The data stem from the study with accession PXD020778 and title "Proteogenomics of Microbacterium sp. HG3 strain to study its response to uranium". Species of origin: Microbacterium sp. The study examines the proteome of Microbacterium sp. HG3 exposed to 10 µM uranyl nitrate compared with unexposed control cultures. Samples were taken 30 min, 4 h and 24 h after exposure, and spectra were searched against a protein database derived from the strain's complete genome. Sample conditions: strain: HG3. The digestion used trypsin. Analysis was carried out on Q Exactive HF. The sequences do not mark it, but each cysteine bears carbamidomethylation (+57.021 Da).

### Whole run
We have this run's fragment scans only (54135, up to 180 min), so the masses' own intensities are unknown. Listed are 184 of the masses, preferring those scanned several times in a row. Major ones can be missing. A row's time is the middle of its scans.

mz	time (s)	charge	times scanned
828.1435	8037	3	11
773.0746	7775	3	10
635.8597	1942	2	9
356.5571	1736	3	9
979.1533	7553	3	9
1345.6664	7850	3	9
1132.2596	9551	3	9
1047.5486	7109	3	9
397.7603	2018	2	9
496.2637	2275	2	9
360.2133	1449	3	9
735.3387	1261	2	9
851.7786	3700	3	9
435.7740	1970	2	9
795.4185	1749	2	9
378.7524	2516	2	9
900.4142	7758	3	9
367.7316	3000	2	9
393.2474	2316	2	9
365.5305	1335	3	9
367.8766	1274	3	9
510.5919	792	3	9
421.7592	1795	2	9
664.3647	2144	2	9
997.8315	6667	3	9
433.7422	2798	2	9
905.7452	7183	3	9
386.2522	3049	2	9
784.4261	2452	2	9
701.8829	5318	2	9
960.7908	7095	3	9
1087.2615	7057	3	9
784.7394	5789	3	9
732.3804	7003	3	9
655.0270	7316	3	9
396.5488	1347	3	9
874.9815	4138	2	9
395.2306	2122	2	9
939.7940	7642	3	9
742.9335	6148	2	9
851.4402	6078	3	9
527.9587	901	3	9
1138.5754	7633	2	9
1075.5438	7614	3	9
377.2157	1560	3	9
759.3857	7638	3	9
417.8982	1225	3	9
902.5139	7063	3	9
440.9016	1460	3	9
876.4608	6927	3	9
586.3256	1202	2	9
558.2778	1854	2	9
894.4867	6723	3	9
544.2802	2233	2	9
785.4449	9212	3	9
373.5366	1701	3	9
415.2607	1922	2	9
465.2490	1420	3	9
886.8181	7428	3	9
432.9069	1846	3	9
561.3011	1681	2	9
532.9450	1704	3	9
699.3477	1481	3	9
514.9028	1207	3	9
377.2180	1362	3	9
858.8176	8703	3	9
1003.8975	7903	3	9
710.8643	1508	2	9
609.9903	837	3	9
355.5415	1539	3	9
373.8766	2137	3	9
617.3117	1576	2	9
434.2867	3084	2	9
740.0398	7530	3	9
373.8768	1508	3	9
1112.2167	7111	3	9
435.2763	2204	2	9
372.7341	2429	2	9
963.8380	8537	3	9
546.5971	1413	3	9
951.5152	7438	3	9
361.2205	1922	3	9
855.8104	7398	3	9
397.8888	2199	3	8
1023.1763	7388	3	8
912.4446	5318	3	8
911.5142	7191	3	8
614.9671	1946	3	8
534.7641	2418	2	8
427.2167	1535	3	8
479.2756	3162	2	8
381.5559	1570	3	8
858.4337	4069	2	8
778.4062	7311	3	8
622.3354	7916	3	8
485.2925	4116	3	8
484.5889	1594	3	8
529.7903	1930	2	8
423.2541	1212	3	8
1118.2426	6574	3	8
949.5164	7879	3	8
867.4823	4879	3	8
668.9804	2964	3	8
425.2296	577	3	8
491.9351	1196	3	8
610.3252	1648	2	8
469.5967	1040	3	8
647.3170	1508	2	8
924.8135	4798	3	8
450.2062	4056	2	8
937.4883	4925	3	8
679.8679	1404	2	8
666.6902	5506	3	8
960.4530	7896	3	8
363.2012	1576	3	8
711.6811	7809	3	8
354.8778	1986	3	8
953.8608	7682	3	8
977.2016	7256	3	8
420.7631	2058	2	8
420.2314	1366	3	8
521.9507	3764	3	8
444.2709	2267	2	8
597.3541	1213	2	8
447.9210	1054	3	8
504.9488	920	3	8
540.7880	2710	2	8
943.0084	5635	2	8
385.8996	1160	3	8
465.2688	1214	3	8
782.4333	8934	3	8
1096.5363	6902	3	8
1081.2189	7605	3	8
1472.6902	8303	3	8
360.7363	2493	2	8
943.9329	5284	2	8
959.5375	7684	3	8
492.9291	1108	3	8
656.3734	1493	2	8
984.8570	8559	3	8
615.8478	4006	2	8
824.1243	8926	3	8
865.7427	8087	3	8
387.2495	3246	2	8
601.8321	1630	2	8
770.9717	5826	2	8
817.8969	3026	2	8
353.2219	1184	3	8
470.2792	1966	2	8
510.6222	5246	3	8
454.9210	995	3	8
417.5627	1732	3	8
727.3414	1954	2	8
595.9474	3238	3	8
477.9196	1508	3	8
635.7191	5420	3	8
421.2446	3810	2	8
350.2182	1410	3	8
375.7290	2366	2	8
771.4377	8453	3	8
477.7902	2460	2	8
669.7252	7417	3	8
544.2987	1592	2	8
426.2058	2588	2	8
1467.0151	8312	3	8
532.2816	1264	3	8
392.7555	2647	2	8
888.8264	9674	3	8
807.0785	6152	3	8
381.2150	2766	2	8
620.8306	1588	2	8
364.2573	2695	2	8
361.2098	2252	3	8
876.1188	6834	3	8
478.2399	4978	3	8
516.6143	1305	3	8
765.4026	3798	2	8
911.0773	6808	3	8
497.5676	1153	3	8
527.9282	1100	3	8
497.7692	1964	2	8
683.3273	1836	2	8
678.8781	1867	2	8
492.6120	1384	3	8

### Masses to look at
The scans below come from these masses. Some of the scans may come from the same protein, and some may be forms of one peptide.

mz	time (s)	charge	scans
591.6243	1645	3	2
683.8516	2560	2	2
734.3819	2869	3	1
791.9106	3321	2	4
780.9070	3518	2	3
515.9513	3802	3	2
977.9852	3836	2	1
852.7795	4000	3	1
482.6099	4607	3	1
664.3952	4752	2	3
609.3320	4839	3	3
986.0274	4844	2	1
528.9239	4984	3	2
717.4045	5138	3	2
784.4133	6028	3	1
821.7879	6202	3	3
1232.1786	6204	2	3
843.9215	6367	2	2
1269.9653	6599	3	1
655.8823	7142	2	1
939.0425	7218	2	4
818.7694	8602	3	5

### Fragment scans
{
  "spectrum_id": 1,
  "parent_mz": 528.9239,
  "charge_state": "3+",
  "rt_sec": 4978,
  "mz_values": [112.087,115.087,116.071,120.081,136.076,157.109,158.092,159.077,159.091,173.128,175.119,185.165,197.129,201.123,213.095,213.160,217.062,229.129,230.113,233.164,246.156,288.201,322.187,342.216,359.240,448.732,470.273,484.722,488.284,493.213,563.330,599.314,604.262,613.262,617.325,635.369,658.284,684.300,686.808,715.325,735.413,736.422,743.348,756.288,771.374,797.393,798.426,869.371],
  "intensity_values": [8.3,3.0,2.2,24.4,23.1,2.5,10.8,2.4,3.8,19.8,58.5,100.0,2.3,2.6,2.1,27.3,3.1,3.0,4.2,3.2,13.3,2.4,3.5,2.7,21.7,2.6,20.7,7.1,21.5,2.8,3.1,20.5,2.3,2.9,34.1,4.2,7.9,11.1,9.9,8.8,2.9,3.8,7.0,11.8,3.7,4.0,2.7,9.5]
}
Labelled peaks: 175.119 -> y1; 246.156 -> y2; 359.240 -> y3; 488.284 -> y4; 617.325 -> y5; 869.371 -> y7; 686.808 -> y12++; 743.348 -> y13++; 213.160 -> b2; 157.109 -> y1-H2O; 158.092 -> y1-NH3; 229.129 -> y2-NH3; 470.273 -> y4-H2O; 599.314 -> y5-H2O; 604.262 -> y11-H2O++; 342.216 -> b3-H2O; 185.165 -> a2; 112.087 -> R-NH3 immonium; 120.081 -> F immonium
Putative IDs:
1) VLFEVAGVDEELAR plus a calcium ion in place of two protons (+37.947 Da), site not determined - strong, 90%

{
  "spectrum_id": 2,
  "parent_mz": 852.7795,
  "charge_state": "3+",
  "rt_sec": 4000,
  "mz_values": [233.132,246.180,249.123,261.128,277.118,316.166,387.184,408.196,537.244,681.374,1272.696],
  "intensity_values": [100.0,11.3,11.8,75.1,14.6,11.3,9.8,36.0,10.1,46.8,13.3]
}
Labelled peaks: 246.180 -> y2; 1272.696 -> y12; 261.128 -> b2; 408.196 -> b3; 537.244 -> b4; 233.132 -> a2; 249.123 -> int. FE-CO; 277.118 -> int. FE
Putative IDs:
1) M(ox)LFEVGETVVYPHHGAATIIEVK - weak, 60%

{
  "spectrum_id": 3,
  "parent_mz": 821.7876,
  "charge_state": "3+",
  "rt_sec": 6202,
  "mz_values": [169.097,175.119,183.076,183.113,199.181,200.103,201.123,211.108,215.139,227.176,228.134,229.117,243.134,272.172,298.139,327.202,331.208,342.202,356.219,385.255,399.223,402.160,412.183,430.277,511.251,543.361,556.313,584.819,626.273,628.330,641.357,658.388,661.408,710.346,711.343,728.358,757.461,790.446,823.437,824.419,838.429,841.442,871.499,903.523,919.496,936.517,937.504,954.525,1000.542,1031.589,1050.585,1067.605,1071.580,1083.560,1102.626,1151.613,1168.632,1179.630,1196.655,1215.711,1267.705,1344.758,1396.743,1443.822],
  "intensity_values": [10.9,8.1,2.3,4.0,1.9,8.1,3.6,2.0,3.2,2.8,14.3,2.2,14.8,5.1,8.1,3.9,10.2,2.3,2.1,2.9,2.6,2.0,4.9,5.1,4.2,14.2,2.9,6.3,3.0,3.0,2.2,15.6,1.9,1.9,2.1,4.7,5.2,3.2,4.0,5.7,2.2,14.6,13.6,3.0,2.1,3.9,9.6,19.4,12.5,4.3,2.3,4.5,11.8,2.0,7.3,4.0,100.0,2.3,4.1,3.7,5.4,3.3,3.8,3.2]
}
Labelled peaks: 175.119 -> y1; 331.208 -> y3; 430.277 -> y4; 543.361 -> y5; 658.388 -> y6; 757.461 -> y7; 871.499 -> y8; 1000.542 -> y9; 1071.580 -> y10; 1168.632 -> y11; 584.819 -> y11++; 1267.705 -> y12; 1396.743 -> y13; 228.134 -> b2; 327.202 -> b3; 556.313 -> b5; 728.358 -> b7; 841.442 -> b8; 954.525 -> b9; 1067.605 -> b10; 1196.655 -> b11; 641.357 -> y6-NH3; 1151.613 -> y11-NH3; 211.108 -> b2-NH3; 710.346 -> b7-H2O; 823.437 -> b8-H2O; 824.419 -> b8-NH3; 936.517 -> b9-H2O; 937.504 -> b9-NH3; 1050.585 -> b10-NH3; 1179.630 -> b11-NH3; 169.097 -> int. PA; 183.113 -> int. VT-H2O; 199.181 -> int. LI-CO; 201.123 -> int. VT; 215.139 -> int. IE-CO; 227.176 -> int. LI; 229.117 -> int. DL; 243.134 -> int. IE; 298.139 -> int. PAE; 342.202 -> int. DLI; 356.219 -> int. IIE; 399.223 -> int. GDLI; 402.160 -> int. TQGD; 412.183 -> int. PAEN; 511.251 -> int. PAENV; 626.273 -> int. PAENVD
Putative IDs:
1) LNVTQGDLIIEVPAENVDLVGVR - very strong, 99%

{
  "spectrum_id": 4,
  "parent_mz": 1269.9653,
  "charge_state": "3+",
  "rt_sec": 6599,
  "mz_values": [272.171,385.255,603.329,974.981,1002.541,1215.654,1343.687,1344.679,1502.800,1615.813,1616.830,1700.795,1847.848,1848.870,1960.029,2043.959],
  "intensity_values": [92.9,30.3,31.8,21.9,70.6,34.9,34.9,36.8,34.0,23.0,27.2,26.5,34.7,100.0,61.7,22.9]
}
Labelled peaks: 272.171 -> y2; 385.255 -> y3; 603.329 -> y5; 1002.541 -> y9; 1215.654 -> y11; 1343.687 -> y13; 1615.813 -> y16; 1700.795 -> b15; 1847.848 -> b16; 2043.959 -> b18; 1344.679 -> y13 M+1; 1616.830 -> y16 M+1
Putative IDs:
1) LQEVFQEHFGEGVEAFPVFNGTGANVTGLQSMLPR via the M+2 peak - strong, 85%
2) LQEVFQEHFGEGVEAFPVFN(deam)GTGANVTGLQSMLPR via the M+1 peak - very weak, 5%
Deamidation and a 13C precursor both add about 1 Da.

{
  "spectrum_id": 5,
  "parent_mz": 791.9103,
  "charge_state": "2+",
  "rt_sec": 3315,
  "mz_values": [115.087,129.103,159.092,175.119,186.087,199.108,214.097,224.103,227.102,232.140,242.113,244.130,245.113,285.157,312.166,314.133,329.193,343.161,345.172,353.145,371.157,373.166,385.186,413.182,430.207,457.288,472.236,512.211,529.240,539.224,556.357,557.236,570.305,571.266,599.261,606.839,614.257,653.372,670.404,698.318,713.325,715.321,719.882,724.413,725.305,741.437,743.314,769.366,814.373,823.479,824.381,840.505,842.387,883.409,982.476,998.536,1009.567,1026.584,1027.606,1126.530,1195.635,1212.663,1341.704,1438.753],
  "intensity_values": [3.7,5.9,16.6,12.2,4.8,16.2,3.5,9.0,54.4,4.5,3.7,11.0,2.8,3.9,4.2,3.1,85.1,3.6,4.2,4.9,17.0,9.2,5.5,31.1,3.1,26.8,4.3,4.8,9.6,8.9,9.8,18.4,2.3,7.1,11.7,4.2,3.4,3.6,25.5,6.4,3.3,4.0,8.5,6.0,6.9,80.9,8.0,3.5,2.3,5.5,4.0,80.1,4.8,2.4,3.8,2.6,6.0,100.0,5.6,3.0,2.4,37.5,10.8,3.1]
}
Labelled peaks: 175.119 -> y1; 232.140 -> y2; 329.193 -> y3; 457.288 -> y4; 556.357 -> y5; 670.404 -> y6; 741.437 -> y7; 840.505 -> y8; 1026.584 -> y9; 1212.663 -> y10; 606.839 -> y10++; 1341.704 -> y11; 1438.753 -> y12; 719.882 -> y12++; 242.113 -> b3; 371.157 -> b4; 557.236 -> b5; 743.314 -> b6; 842.387 -> b7; 1126.530 -> b10; 312.166 -> y3-NH3; 653.372 -> y6-NH3; 724.413 -> y7-NH3; 823.479 -> y8-NH3; 1009.567 -> y9-NH3; 1195.635 -> y10-NH3; 224.103 -> b3-H2O; 353.145 -> b4-H2O; 539.224 -> b5-H2O; 725.305 -> b6-H2O; 343.161 -> a4; 529.240 -> a5; 715.321 -> a6; 186.087 -> int. AN; 199.108 -> int. PE-CO; 227.102 -> int. PE; 285.157 -> int. VAN; 314.133 -> int. SPE; 345.172 -> int. WW-CO; 373.166 -> int. WW; 413.182 -> int. PEW; 472.236 -> int. WWV; 599.261 -> int. PEWW; 769.366 -> int. PEWWVA; 159.092 -> W immonium
Putative IDs:
1) GSPEWWVANVKPGR - very strong, 99%

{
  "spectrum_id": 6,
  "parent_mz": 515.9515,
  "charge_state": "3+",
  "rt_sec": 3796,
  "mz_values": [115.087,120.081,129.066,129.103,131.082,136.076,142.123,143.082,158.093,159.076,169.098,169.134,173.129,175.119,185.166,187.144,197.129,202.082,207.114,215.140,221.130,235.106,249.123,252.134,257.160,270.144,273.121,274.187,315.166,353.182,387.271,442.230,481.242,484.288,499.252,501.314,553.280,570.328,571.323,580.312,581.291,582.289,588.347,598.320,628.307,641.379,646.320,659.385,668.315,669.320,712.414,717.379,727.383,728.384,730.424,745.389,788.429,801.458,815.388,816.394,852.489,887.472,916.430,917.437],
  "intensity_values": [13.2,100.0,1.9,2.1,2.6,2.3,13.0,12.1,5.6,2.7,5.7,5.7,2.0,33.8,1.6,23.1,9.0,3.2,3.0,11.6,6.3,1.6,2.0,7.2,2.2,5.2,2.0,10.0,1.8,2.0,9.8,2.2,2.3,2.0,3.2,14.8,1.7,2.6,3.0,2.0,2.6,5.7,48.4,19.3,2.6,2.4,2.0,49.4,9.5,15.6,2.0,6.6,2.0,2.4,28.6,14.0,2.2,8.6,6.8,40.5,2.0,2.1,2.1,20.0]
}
Labelled peaks: 175.119 -> y1; 274.187 -> y2; 387.271 -> y3; 501.314 -> y4; 588.347 -> y5; 659.385 -> y6; 730.424 -> y7; 801.458 -> y8; 197.129 -> b2; 598.320 -> b7; 745.389 -> b8; 158.093 -> y1-NH3; 257.160 -> y2-NH3; 484.288 -> y4-NH3; 571.323 -> y5-NH3; 641.379 -> y6-H2O; 712.414 -> y7-H2O; 580.312 -> b7-H2O; 727.383 -> b8-H2O; 169.134 -> a2; 570.328 -> a7; 115.087 -> int. AA-CO; 129.066 -> int. AG; 131.082 -> int. AS-CO; 143.082 -> int. AA; 159.076 -> int. AS; 169.098 -> int. PA; 202.082 -> int. SN; 252.134 -> int. PAT-H2O; 270.144 -> int. PAT; 273.121 -> int. ASN; 315.166 -> int. SNL; 442.230 -> int. PATTA; 499.252 -> int. PATTAG; 120.081 -> F immonium
Putative IDs:
1) VPATTAGFAAASNLVR - very strong, 99%

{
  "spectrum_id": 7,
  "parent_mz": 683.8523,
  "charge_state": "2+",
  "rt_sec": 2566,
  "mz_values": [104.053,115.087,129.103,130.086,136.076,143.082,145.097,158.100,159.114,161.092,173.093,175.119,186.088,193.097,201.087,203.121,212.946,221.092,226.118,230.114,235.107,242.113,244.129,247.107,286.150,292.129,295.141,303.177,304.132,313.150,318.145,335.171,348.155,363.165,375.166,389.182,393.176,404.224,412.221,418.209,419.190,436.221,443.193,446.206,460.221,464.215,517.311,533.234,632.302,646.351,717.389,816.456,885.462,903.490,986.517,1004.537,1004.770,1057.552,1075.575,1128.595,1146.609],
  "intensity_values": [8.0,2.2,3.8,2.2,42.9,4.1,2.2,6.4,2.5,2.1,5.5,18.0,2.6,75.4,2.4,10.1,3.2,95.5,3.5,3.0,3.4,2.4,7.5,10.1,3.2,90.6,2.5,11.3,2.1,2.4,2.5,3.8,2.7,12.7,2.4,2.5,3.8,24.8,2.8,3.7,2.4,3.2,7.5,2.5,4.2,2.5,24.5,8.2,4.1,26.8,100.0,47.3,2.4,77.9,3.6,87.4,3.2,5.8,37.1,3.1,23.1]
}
Labelled peaks: 175.119 -> y1; 303.177 -> y2; 404.224 -> y3; 517.311 -> y4; 646.351 -> y5; 717.389 -> y6; 816.456 -> y7; 903.490 -> y8; 1004.537 -> y9; 1075.575 -> y10; 1146.609 -> y11; 221.092 -> b2; 292.129 -> b3; 363.165 -> b4; 464.215 -> b5; 286.150 -> y2-NH3; 986.517 -> y9-H2O; 1128.595 -> y11-H2O; 446.206 -> b5-H2O; 533.234 -> b6-H2O; 632.302 -> b7-H2O; 193.097 -> a2; 335.171 -> a4; 436.221 -> a5; 115.087 -> int. AA-CO; 143.082 -> int. AA; 145.097 -> int. AT-CO; 173.093 -> int. AT; 201.087 -> int. AE; 226.118 -> int. AAT-H2O; 230.114 -> int. TQ; 235.107 -> int. YA; 244.129 -> int. AAT; 136.076 -> Y immonium
Putative IDs:
1) GYAATSVAEITQR - very strong, 99%

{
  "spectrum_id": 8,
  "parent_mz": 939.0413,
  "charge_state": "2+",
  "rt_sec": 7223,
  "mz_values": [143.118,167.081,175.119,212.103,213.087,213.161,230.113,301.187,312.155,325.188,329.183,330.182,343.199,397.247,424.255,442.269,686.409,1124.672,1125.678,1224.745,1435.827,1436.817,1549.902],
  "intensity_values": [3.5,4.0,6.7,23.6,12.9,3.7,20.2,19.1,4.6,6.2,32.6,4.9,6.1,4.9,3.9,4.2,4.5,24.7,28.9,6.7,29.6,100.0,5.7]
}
Labelled peaks: 175.119 -> y1; 686.409 -> y6; 1124.672 -> y10; 1435.827 -> y13; 230.113 -> b3; 329.183 -> b4; 442.269 -> b5; 212.103 -> b3-H2O; 424.255 -> b5-H2O; 301.187 -> a4; 213.087 -> int. PD; 213.161 -> int. VL; 312.155 -> int. PDV; 1125.678 -> y10 M+1
Putative IDs:
1) ASAVLPDVPVLEALEVVR - weak, 50%
2) ASAVLPDVPVLDALEIVR - weak, 40%
Another sequence also explains some of the peaks.

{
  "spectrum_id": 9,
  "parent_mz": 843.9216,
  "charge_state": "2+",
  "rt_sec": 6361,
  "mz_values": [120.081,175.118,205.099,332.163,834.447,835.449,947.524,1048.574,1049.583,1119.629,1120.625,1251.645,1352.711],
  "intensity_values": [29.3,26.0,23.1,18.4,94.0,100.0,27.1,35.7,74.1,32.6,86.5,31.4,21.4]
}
Labelled peaks: 175.118 -> y1; 834.447 -> y8; 947.524 -> y9; 1048.574 -> y10; 1119.629 -> y11; 205.099 -> b2; 120.081 -> F immonium; 835.449 -> y8 M+1
Putative IDs:
1) FGMTMATLGLAAEFAR - strong, 90%

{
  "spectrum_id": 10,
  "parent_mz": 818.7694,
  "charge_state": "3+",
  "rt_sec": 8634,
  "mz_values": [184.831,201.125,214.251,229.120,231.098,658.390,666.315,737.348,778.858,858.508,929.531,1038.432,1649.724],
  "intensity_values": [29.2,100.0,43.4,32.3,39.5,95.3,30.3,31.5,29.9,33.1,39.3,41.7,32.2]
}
Labelled peaks: 658.390 -> y6; 858.508 -> y8; 929.531 -> y9; 231.098 -> b2
Putative IDs:
1) TEVATTPAAEGPMAVVATVVALAER - weak, 60%

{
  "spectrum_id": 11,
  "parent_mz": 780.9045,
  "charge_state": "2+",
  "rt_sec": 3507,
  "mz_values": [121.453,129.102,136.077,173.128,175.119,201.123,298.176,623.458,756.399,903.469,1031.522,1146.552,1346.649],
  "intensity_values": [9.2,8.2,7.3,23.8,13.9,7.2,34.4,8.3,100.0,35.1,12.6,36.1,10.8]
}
Labelled peaks: 175.119 -> y1; 756.399 -> y7; 903.469 -> y8; 1031.522 -> y9; 1146.552 -> y10; 298.176 -> b3-H2O; 173.128 -> int. TV-CO; 201.123 -> int. TV
Putative IDs:
1) LTTVDQFPLGQGER - strong, 90%

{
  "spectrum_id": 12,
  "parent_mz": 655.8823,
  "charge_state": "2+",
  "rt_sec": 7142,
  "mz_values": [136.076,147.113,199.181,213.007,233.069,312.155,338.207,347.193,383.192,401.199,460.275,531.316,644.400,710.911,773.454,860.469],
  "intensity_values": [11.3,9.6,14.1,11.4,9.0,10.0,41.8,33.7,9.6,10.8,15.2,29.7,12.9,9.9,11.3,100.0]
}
Labelled peaks: 147.113 -> y1; 347.193 -> y3; 460.275 -> y4; 531.316 -> y5; 644.400 -> y6; 773.454 -> y7; 860.469 -> y8; 338.207 -> b3
Putative IDs:
1) (pyro)-QILISELALAEK - very strong, 99%

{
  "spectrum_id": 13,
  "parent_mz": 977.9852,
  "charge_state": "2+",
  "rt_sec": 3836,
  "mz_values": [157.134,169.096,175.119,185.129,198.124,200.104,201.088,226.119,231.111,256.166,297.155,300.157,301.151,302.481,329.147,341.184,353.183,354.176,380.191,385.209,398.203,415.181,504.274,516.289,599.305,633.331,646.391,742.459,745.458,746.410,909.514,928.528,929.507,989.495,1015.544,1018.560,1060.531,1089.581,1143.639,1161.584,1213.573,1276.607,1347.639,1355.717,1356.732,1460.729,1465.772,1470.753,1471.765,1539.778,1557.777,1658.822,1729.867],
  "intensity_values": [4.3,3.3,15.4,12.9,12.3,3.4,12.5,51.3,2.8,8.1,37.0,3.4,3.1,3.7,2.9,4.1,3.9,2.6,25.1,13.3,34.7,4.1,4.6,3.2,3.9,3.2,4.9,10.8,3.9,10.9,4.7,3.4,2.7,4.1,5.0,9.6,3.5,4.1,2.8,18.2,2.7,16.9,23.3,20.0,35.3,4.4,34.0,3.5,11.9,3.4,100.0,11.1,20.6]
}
Labelled peaks: 175.119 -> y1; 504.274 -> y4; 633.331 -> y5; 746.410 -> y6; 989.495 -> y8; 1060.531 -> y9; 1161.584 -> y10; 1276.607 -> y11; 1347.639 -> y12; 1460.729 -> y13; 1557.777 -> y14; 1658.822 -> y15; 1729.867 -> y16; 226.119 -> b2; 297.155 -> b3; 398.203 -> b4; 1539.778 -> y14-H2O; 380.191 -> b4-H2O; 198.124 -> a2; 157.134 -> int. IA-CO; 185.129 -> int. IA; 200.104 -> int. QA; 300.157 -> int. IAD; 301.151 -> int. QAT
Putative IDs:
1) PQATPIADTAQDLELSER - very strong, 99%

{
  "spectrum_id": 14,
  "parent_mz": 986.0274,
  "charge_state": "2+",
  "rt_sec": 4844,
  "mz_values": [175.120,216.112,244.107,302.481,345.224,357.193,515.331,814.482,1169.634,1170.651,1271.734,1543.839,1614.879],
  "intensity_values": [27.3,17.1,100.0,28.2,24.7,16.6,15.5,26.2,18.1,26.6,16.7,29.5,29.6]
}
Labelled peaks: 175.120 -> y1; 345.224 -> y3; 515.331 -> y5; 814.482 -> y8; 244.107 -> b2; 357.193 -> b3; 216.112 -> a2
Putative IDs:
1) GWIAGGGTTGQGLGLEAVAVR via the M+1 peak - moderate, 70%
2) GWIAGGGTTGQ(deam)GLGLEAVAVR - very weak, 15%
Deamidation and a 13C precursor both add about 1 Da.

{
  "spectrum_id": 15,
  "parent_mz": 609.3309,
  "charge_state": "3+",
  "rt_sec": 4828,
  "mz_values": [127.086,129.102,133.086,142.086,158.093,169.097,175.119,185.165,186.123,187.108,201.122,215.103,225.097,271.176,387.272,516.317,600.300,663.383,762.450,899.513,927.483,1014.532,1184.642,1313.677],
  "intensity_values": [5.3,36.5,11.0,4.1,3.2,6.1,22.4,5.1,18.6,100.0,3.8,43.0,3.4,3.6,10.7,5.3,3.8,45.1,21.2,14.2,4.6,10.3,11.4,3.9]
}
Labelled peaks: 175.119 -> y1; 387.272 -> y3; 516.317 -> y4; 663.383 -> y5; 762.450 -> y6; 899.513 -> y7; 1014.532 -> y8; 1184.642 -> y10; 1313.677 -> y11; 215.103 -> b2; 927.483 -> b9; 158.093 -> y1-NH3; 271.176 -> y2-NH3; 187.108 -> a2; 186.123 -> int. GK
Putative IDs:
1) DVIGKEGLDHVFEVLR - very strong, 99%

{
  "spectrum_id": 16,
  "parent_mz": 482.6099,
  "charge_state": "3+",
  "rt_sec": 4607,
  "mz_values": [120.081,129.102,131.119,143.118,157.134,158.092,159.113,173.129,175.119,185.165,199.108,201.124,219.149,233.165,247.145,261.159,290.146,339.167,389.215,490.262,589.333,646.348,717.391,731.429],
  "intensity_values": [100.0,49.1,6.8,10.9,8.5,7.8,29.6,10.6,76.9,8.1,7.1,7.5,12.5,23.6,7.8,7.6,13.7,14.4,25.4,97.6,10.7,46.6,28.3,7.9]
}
Labelled peaks: 175.119 -> y1; 290.146 -> y2; 490.262 -> y4; 589.333 -> y5; 646.348 -> y6; 717.391 -> y7; 261.159 -> b2; 389.215 -> b3; 158.092 -> y1-NH3; 233.165 -> a2; 173.129 -> int. VT-CO; 201.124 -> int. VT; 120.081 -> F immonium
Putative IDs:
1) FIQGLGLAGVTVDR - very strong, 99%

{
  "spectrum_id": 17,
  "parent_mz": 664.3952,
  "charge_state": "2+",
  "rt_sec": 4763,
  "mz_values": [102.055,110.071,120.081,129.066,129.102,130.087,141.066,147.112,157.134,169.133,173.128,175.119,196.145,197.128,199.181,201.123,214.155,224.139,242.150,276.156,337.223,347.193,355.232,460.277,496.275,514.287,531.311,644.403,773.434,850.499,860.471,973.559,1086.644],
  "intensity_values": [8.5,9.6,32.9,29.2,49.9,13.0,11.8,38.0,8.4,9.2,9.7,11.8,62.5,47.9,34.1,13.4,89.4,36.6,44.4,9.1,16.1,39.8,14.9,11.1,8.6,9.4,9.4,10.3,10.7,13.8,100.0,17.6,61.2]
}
Relative to scan 12, the neutral mass is about 17.03 Da heavier. The peaks in common include that scan's y1, y3, y4, y5, y6 and y8. Moved by the same mass: scan 12's b3 to 355.232.
Labelled peaks: 147.112 -> y1; 276.156 -> y2; 347.193 -> y3; 460.277 -> y4; 531.311 -> y5; 644.403 -> y6; 773.434 -> y7; 860.471 -> y8; 973.559 -> y9; 1086.644 -> y10; 242.150 -> b2; 355.232 -> b3; 129.102 -> y1-H2O; 130.087 -> y1-NH3; 514.287 -> y5-NH3; 224.139 -> b2-H2O; 337.223 -> b3-H2O; 850.499 -> b8-H2O; 214.155 -> a2; 173.128 -> int. IS-CO; 201.123 -> int. IS; 102.055 -> E immonium
Putative IDs:
1) QILISELALAEK - very strong, 99%

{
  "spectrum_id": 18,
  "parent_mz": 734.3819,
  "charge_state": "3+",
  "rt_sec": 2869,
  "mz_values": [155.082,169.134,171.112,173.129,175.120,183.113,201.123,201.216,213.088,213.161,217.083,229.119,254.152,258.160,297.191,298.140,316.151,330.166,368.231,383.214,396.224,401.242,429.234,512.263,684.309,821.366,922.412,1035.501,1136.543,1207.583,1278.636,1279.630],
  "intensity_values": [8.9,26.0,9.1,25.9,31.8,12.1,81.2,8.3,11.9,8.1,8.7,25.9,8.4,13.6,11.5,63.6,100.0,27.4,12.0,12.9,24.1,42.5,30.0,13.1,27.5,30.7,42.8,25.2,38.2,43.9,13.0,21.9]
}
Labelled peaks: 175.120 -> y1; 383.214 -> y3; 512.263 -> y4; 684.309 -> y6; 821.366 -> y7; 922.412 -> y8; 1035.501 -> y9; 1136.543 -> y10; 1207.583 -> y11; 1278.636 -> y12; 201.123 -> b2; 316.151 -> b3; 429.234 -> b4; 183.113 -> b2-H2O; 298.140 -> b3-H2O; 173.129 -> a2; 401.242 -> a4; 155.082 -> int. GP; 171.112 -> int. VA; 213.161 -> int. IV; 217.083 -> int. TD; 229.119 -> int. DI; 254.152 -> int. GPV; 330.166 -> int. TDI
Putative IDs:
1) VTDIVAAGPVAATLTHGDEHAR - very strong, 99%

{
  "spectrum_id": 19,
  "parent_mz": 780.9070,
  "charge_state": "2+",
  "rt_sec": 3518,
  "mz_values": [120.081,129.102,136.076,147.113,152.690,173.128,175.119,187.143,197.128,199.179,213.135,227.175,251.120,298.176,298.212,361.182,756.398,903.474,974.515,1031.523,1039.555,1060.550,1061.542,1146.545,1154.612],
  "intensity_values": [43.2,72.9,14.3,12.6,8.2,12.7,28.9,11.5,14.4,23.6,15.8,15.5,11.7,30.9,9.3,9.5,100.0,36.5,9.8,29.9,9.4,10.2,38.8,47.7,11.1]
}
Same precursor as scan 11 and at about the same time. Recurring here: scan 11's y1, y7, y8, y9 and y10.
Labelled peaks: 175.119 -> y1; 361.182 -> y3; 756.398 -> y7; 903.474 -> y8; 1031.523 -> y9; 1146.545 -> y10; 197.128 -> b2-H2O; 298.176 -> b3-H2O; 187.143 -> a2; 120.081 -> F immonium
Putative IDs:
1) LTTVDQFPLGQGER - strong, 90%

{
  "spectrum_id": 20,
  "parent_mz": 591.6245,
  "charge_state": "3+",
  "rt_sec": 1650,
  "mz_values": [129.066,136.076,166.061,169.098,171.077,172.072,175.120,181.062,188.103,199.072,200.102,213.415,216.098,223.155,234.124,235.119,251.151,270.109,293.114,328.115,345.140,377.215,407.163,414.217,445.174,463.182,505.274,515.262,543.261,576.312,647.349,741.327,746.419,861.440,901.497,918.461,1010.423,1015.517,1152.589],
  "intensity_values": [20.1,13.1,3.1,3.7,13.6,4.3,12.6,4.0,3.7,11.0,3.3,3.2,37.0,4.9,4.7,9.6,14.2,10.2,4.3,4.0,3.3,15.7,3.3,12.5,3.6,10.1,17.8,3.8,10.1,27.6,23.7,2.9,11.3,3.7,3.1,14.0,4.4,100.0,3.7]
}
Labelled peaks: 175.120 -> y1; 377.215 -> y3; 505.274 -> y4; 576.312 -> y5; 647.349 -> y6; 746.419 -> y7; 861.440 -> y8; 918.461 -> y9; 1015.517 -> y10; 1152.589 -> y11; 216.098 -> b2; 345.140 -> b3; 199.072 -> b2-NH3; 328.115 -> b3-NH3; 741.327 -> b6-NH3; 1010.423 -> b9-NH3; 188.103 -> a2; 200.102 -> int. AQ; 223.155 -> int. LH-CO; 235.119 -> int. HP; 251.151 -> int. LH; 270.109 -> int. PGD; 293.114 -> int. EY; 414.217 -> int. YLH; 543.261 -> int. EYLH; 136.076 -> Y immonium
Putative IDs:
1) TNEYLHPGDVAAQTTR - very strong, 99%

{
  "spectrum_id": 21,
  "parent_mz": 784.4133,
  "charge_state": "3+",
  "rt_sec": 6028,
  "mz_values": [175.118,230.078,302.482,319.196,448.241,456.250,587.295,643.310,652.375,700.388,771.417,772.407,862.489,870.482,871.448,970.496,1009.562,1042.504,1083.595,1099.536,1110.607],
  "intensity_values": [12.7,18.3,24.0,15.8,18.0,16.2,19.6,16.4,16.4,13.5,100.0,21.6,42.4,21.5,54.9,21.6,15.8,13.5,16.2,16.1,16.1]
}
Labelled peaks: 319.196 -> y3; 448.241 -> y4; 862.489 -> y8; 1009.562 -> y9; 1110.607 -> y10; 587.295 -> b5; 700.388 -> b6; 771.417 -> b7; 870.482 -> b8; 1099.536 -> b10; 230.078 -> int. ND
Putative IDs:
1) RMLADLAVNDAATFTTLVETAK - strong, 90%

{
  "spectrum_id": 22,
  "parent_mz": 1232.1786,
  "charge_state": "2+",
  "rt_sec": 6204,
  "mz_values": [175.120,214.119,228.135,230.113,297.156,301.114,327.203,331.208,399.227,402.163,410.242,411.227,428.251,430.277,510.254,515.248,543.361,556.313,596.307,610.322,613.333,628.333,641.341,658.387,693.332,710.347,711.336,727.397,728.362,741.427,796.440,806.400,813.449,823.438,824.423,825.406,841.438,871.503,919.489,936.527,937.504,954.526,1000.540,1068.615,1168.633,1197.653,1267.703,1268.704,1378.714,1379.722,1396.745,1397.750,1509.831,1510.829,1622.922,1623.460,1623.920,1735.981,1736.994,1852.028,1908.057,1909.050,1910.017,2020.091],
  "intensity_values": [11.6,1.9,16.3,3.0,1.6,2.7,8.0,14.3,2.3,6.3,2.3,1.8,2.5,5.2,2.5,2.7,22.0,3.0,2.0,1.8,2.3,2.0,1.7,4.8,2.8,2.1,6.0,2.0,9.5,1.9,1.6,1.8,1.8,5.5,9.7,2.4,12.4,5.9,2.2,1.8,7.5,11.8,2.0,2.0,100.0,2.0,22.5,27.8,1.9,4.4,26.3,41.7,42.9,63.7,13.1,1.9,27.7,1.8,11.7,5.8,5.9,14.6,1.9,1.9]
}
The same neutral mass as scan 3, at another charge and at about the same time. Shared peaks include scan 3's y4, y5, y6, y8, y9, y11, y12 and y13.
Labelled peaks: 175.120 -> y1; 331.208 -> y3; 430.277 -> y4; 543.361 -> y5; 658.387 -> y6; 871.503 -> y8; 1000.540 -> y9; 1168.633 -> y11; 1267.703 -> y12; 1396.745 -> y13; 1509.831 -> y14; 1622.922 -> y15; 1735.981 -> y16; 1908.057 -> y18; 228.135 -> b2; 327.203 -> b3; 428.251 -> b4; 556.313 -> b5; 613.333 -> b6; 728.362 -> b7; 841.438 -> b8; 954.526 -> b9; 1378.714 -> y13-H2O; 1379.722 -> y13-NH3; 410.242 -> b4-H2O; 411.227 -> b4-NH3; 596.307 -> b6-NH3; 710.347 -> b7-H2O; 711.336 -> b7-NH3; 823.438 -> b8-H2O; 824.423 -> b8-NH3; 936.527 -> b9-H2O; 937.504 -> b9-NH3; 813.449 -> a8; 214.119 -> int. NV; 230.113 -> int. TQ; 301.114 -> int. QGD; 399.227 -> int. GDLI; 402.163 -> int. TQGD; 1268.704 -> y12 M+1; 1397.750 -> y13 M+1; 1510.829 -> y14 M+1
Putative IDs:
1) LNVTQGDLIIEVPAENVDLVGVR - very strong, 99%

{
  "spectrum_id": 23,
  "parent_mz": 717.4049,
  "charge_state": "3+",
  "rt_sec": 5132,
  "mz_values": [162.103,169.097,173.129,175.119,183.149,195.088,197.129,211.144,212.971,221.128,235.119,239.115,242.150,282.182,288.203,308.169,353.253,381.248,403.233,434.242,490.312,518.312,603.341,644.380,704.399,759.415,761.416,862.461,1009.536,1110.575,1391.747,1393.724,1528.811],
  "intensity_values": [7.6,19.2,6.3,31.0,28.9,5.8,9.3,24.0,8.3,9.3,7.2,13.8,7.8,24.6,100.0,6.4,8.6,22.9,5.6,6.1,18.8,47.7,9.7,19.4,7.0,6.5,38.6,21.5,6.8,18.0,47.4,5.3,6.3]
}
Labelled peaks: 175.119 -> y1; 288.203 -> y2; 403.233 -> y3; 603.341 -> y5; 704.399 -> y6; 761.416 -> y7; 862.461 -> y8; 1009.536 -> y9; 1110.575 -> y10; 1391.747 -> y13; 1528.811 -> y14; 242.150 -> b3; 169.097 -> int. PA; 183.149 -> int. IP-CO; 211.144 -> int. IP; 235.119 -> int. HP; 282.182 -> int. AIP; 308.169 -> int. AVH; 381.248 -> int. PLAV; 518.312 -> int. PLAVH
Putative IDs:
1) GAIPLAVHPAITFTGTSIDLR - very strong, 99%

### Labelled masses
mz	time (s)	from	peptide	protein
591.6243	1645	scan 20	TNEYLHPGDVAAQTTR	-
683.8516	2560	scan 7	GYAATSVAEITQR	-
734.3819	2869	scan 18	VTDIVAAGPVAATLTHGDEHAR	-
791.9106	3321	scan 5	GSPEWWVANVKPGR	rplP
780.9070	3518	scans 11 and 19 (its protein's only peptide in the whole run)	LTTVDQFPLGQGER	LacI family transcriptional regulator (A0ACD4B708) (rests on one peptide)
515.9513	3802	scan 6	VPATTAGFAAASNLVR	-
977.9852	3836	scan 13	PQATPIADTAQDLELSER	-
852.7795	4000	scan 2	M(ox)LFEVGETVVYPHHGAATIIEVK (uncertain)	CarD family transcriptional regulator (A0ACD4B3E5), if the peptide is right
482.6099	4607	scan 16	FIQGLGLAGVTVDR	rplT
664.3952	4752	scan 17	QILISELALAEK	CarD family transcriptional regulator (A0ACD4B3E5)
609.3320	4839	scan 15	DVIGKEGLDHVFEVLR	CarD family transcriptional regulator (A0ACD4B3E5)
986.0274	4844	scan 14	GWIAGGGTTGQGLGLEAVAVR via the M+1 peak (uncertain)	-
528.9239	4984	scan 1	VLFEVAGVDEELAR plus a calcium ion in place of two protons (+37.947 Da), site not determined	rplP
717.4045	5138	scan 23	GAIPLAVHPAITFTGTSIDLR	DUF2520 domain-containing protein (A0AAJ5VCG5)
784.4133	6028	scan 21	RMLADLAVNDAATFTTLVETAK	rplT
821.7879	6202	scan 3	LNVTQGDLIIEVPAENVDLVGVR	CarD family transcriptional regulator (A0ACD4B3E5)
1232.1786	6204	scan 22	LNVTQGDLIIEVPAENVDLVGVR	CarD family transcriptional regulator (A0ACD4B3E5)
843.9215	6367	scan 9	FGMTMATLGLAAEFAR	-
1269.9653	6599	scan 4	LQEVFQEHFGEGVEAFPVFNGTGANVTGLQSMLPR via the M+2 peak	-
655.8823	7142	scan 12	(pyro)-QILISELALAEK	CarD family transcriptional regulator (A0ACD4B3E5)
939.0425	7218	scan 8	ASAVLPDVPVLEALEVVR (only a guess)	DUF2520 domain-containing protein (A0AAJ5VCG5), if the peptide is right
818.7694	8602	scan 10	TEVATTPAAEGPMAVVATVVALAER (uncertain)	-

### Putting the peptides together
- Scans 1 and 5: 2 peptides of 50S ribosomal protein L16 (rplP, A0ACD4B4L4, Microbacterium maritypicum). These scans cover residues 88-115 of its 139 residues.
- Scans 3, 12, 15, 17 and 22: 3 peptides of CarD family transcriptional regulator (NMQ05_13695, A0ACD4B3E5, Microbacterium maritypicum). These scans cover residues 37-75 and 133-144 of its 160 residues. Scan 2 may belong here too.
- Scans 16 and 21: 2 peptides of Large ribosomal subunit protein bL20 (rplT, A0A4Y4B6B8, Microbacterium maritypicum). These scans cover residues 79-114 of its 128 residues.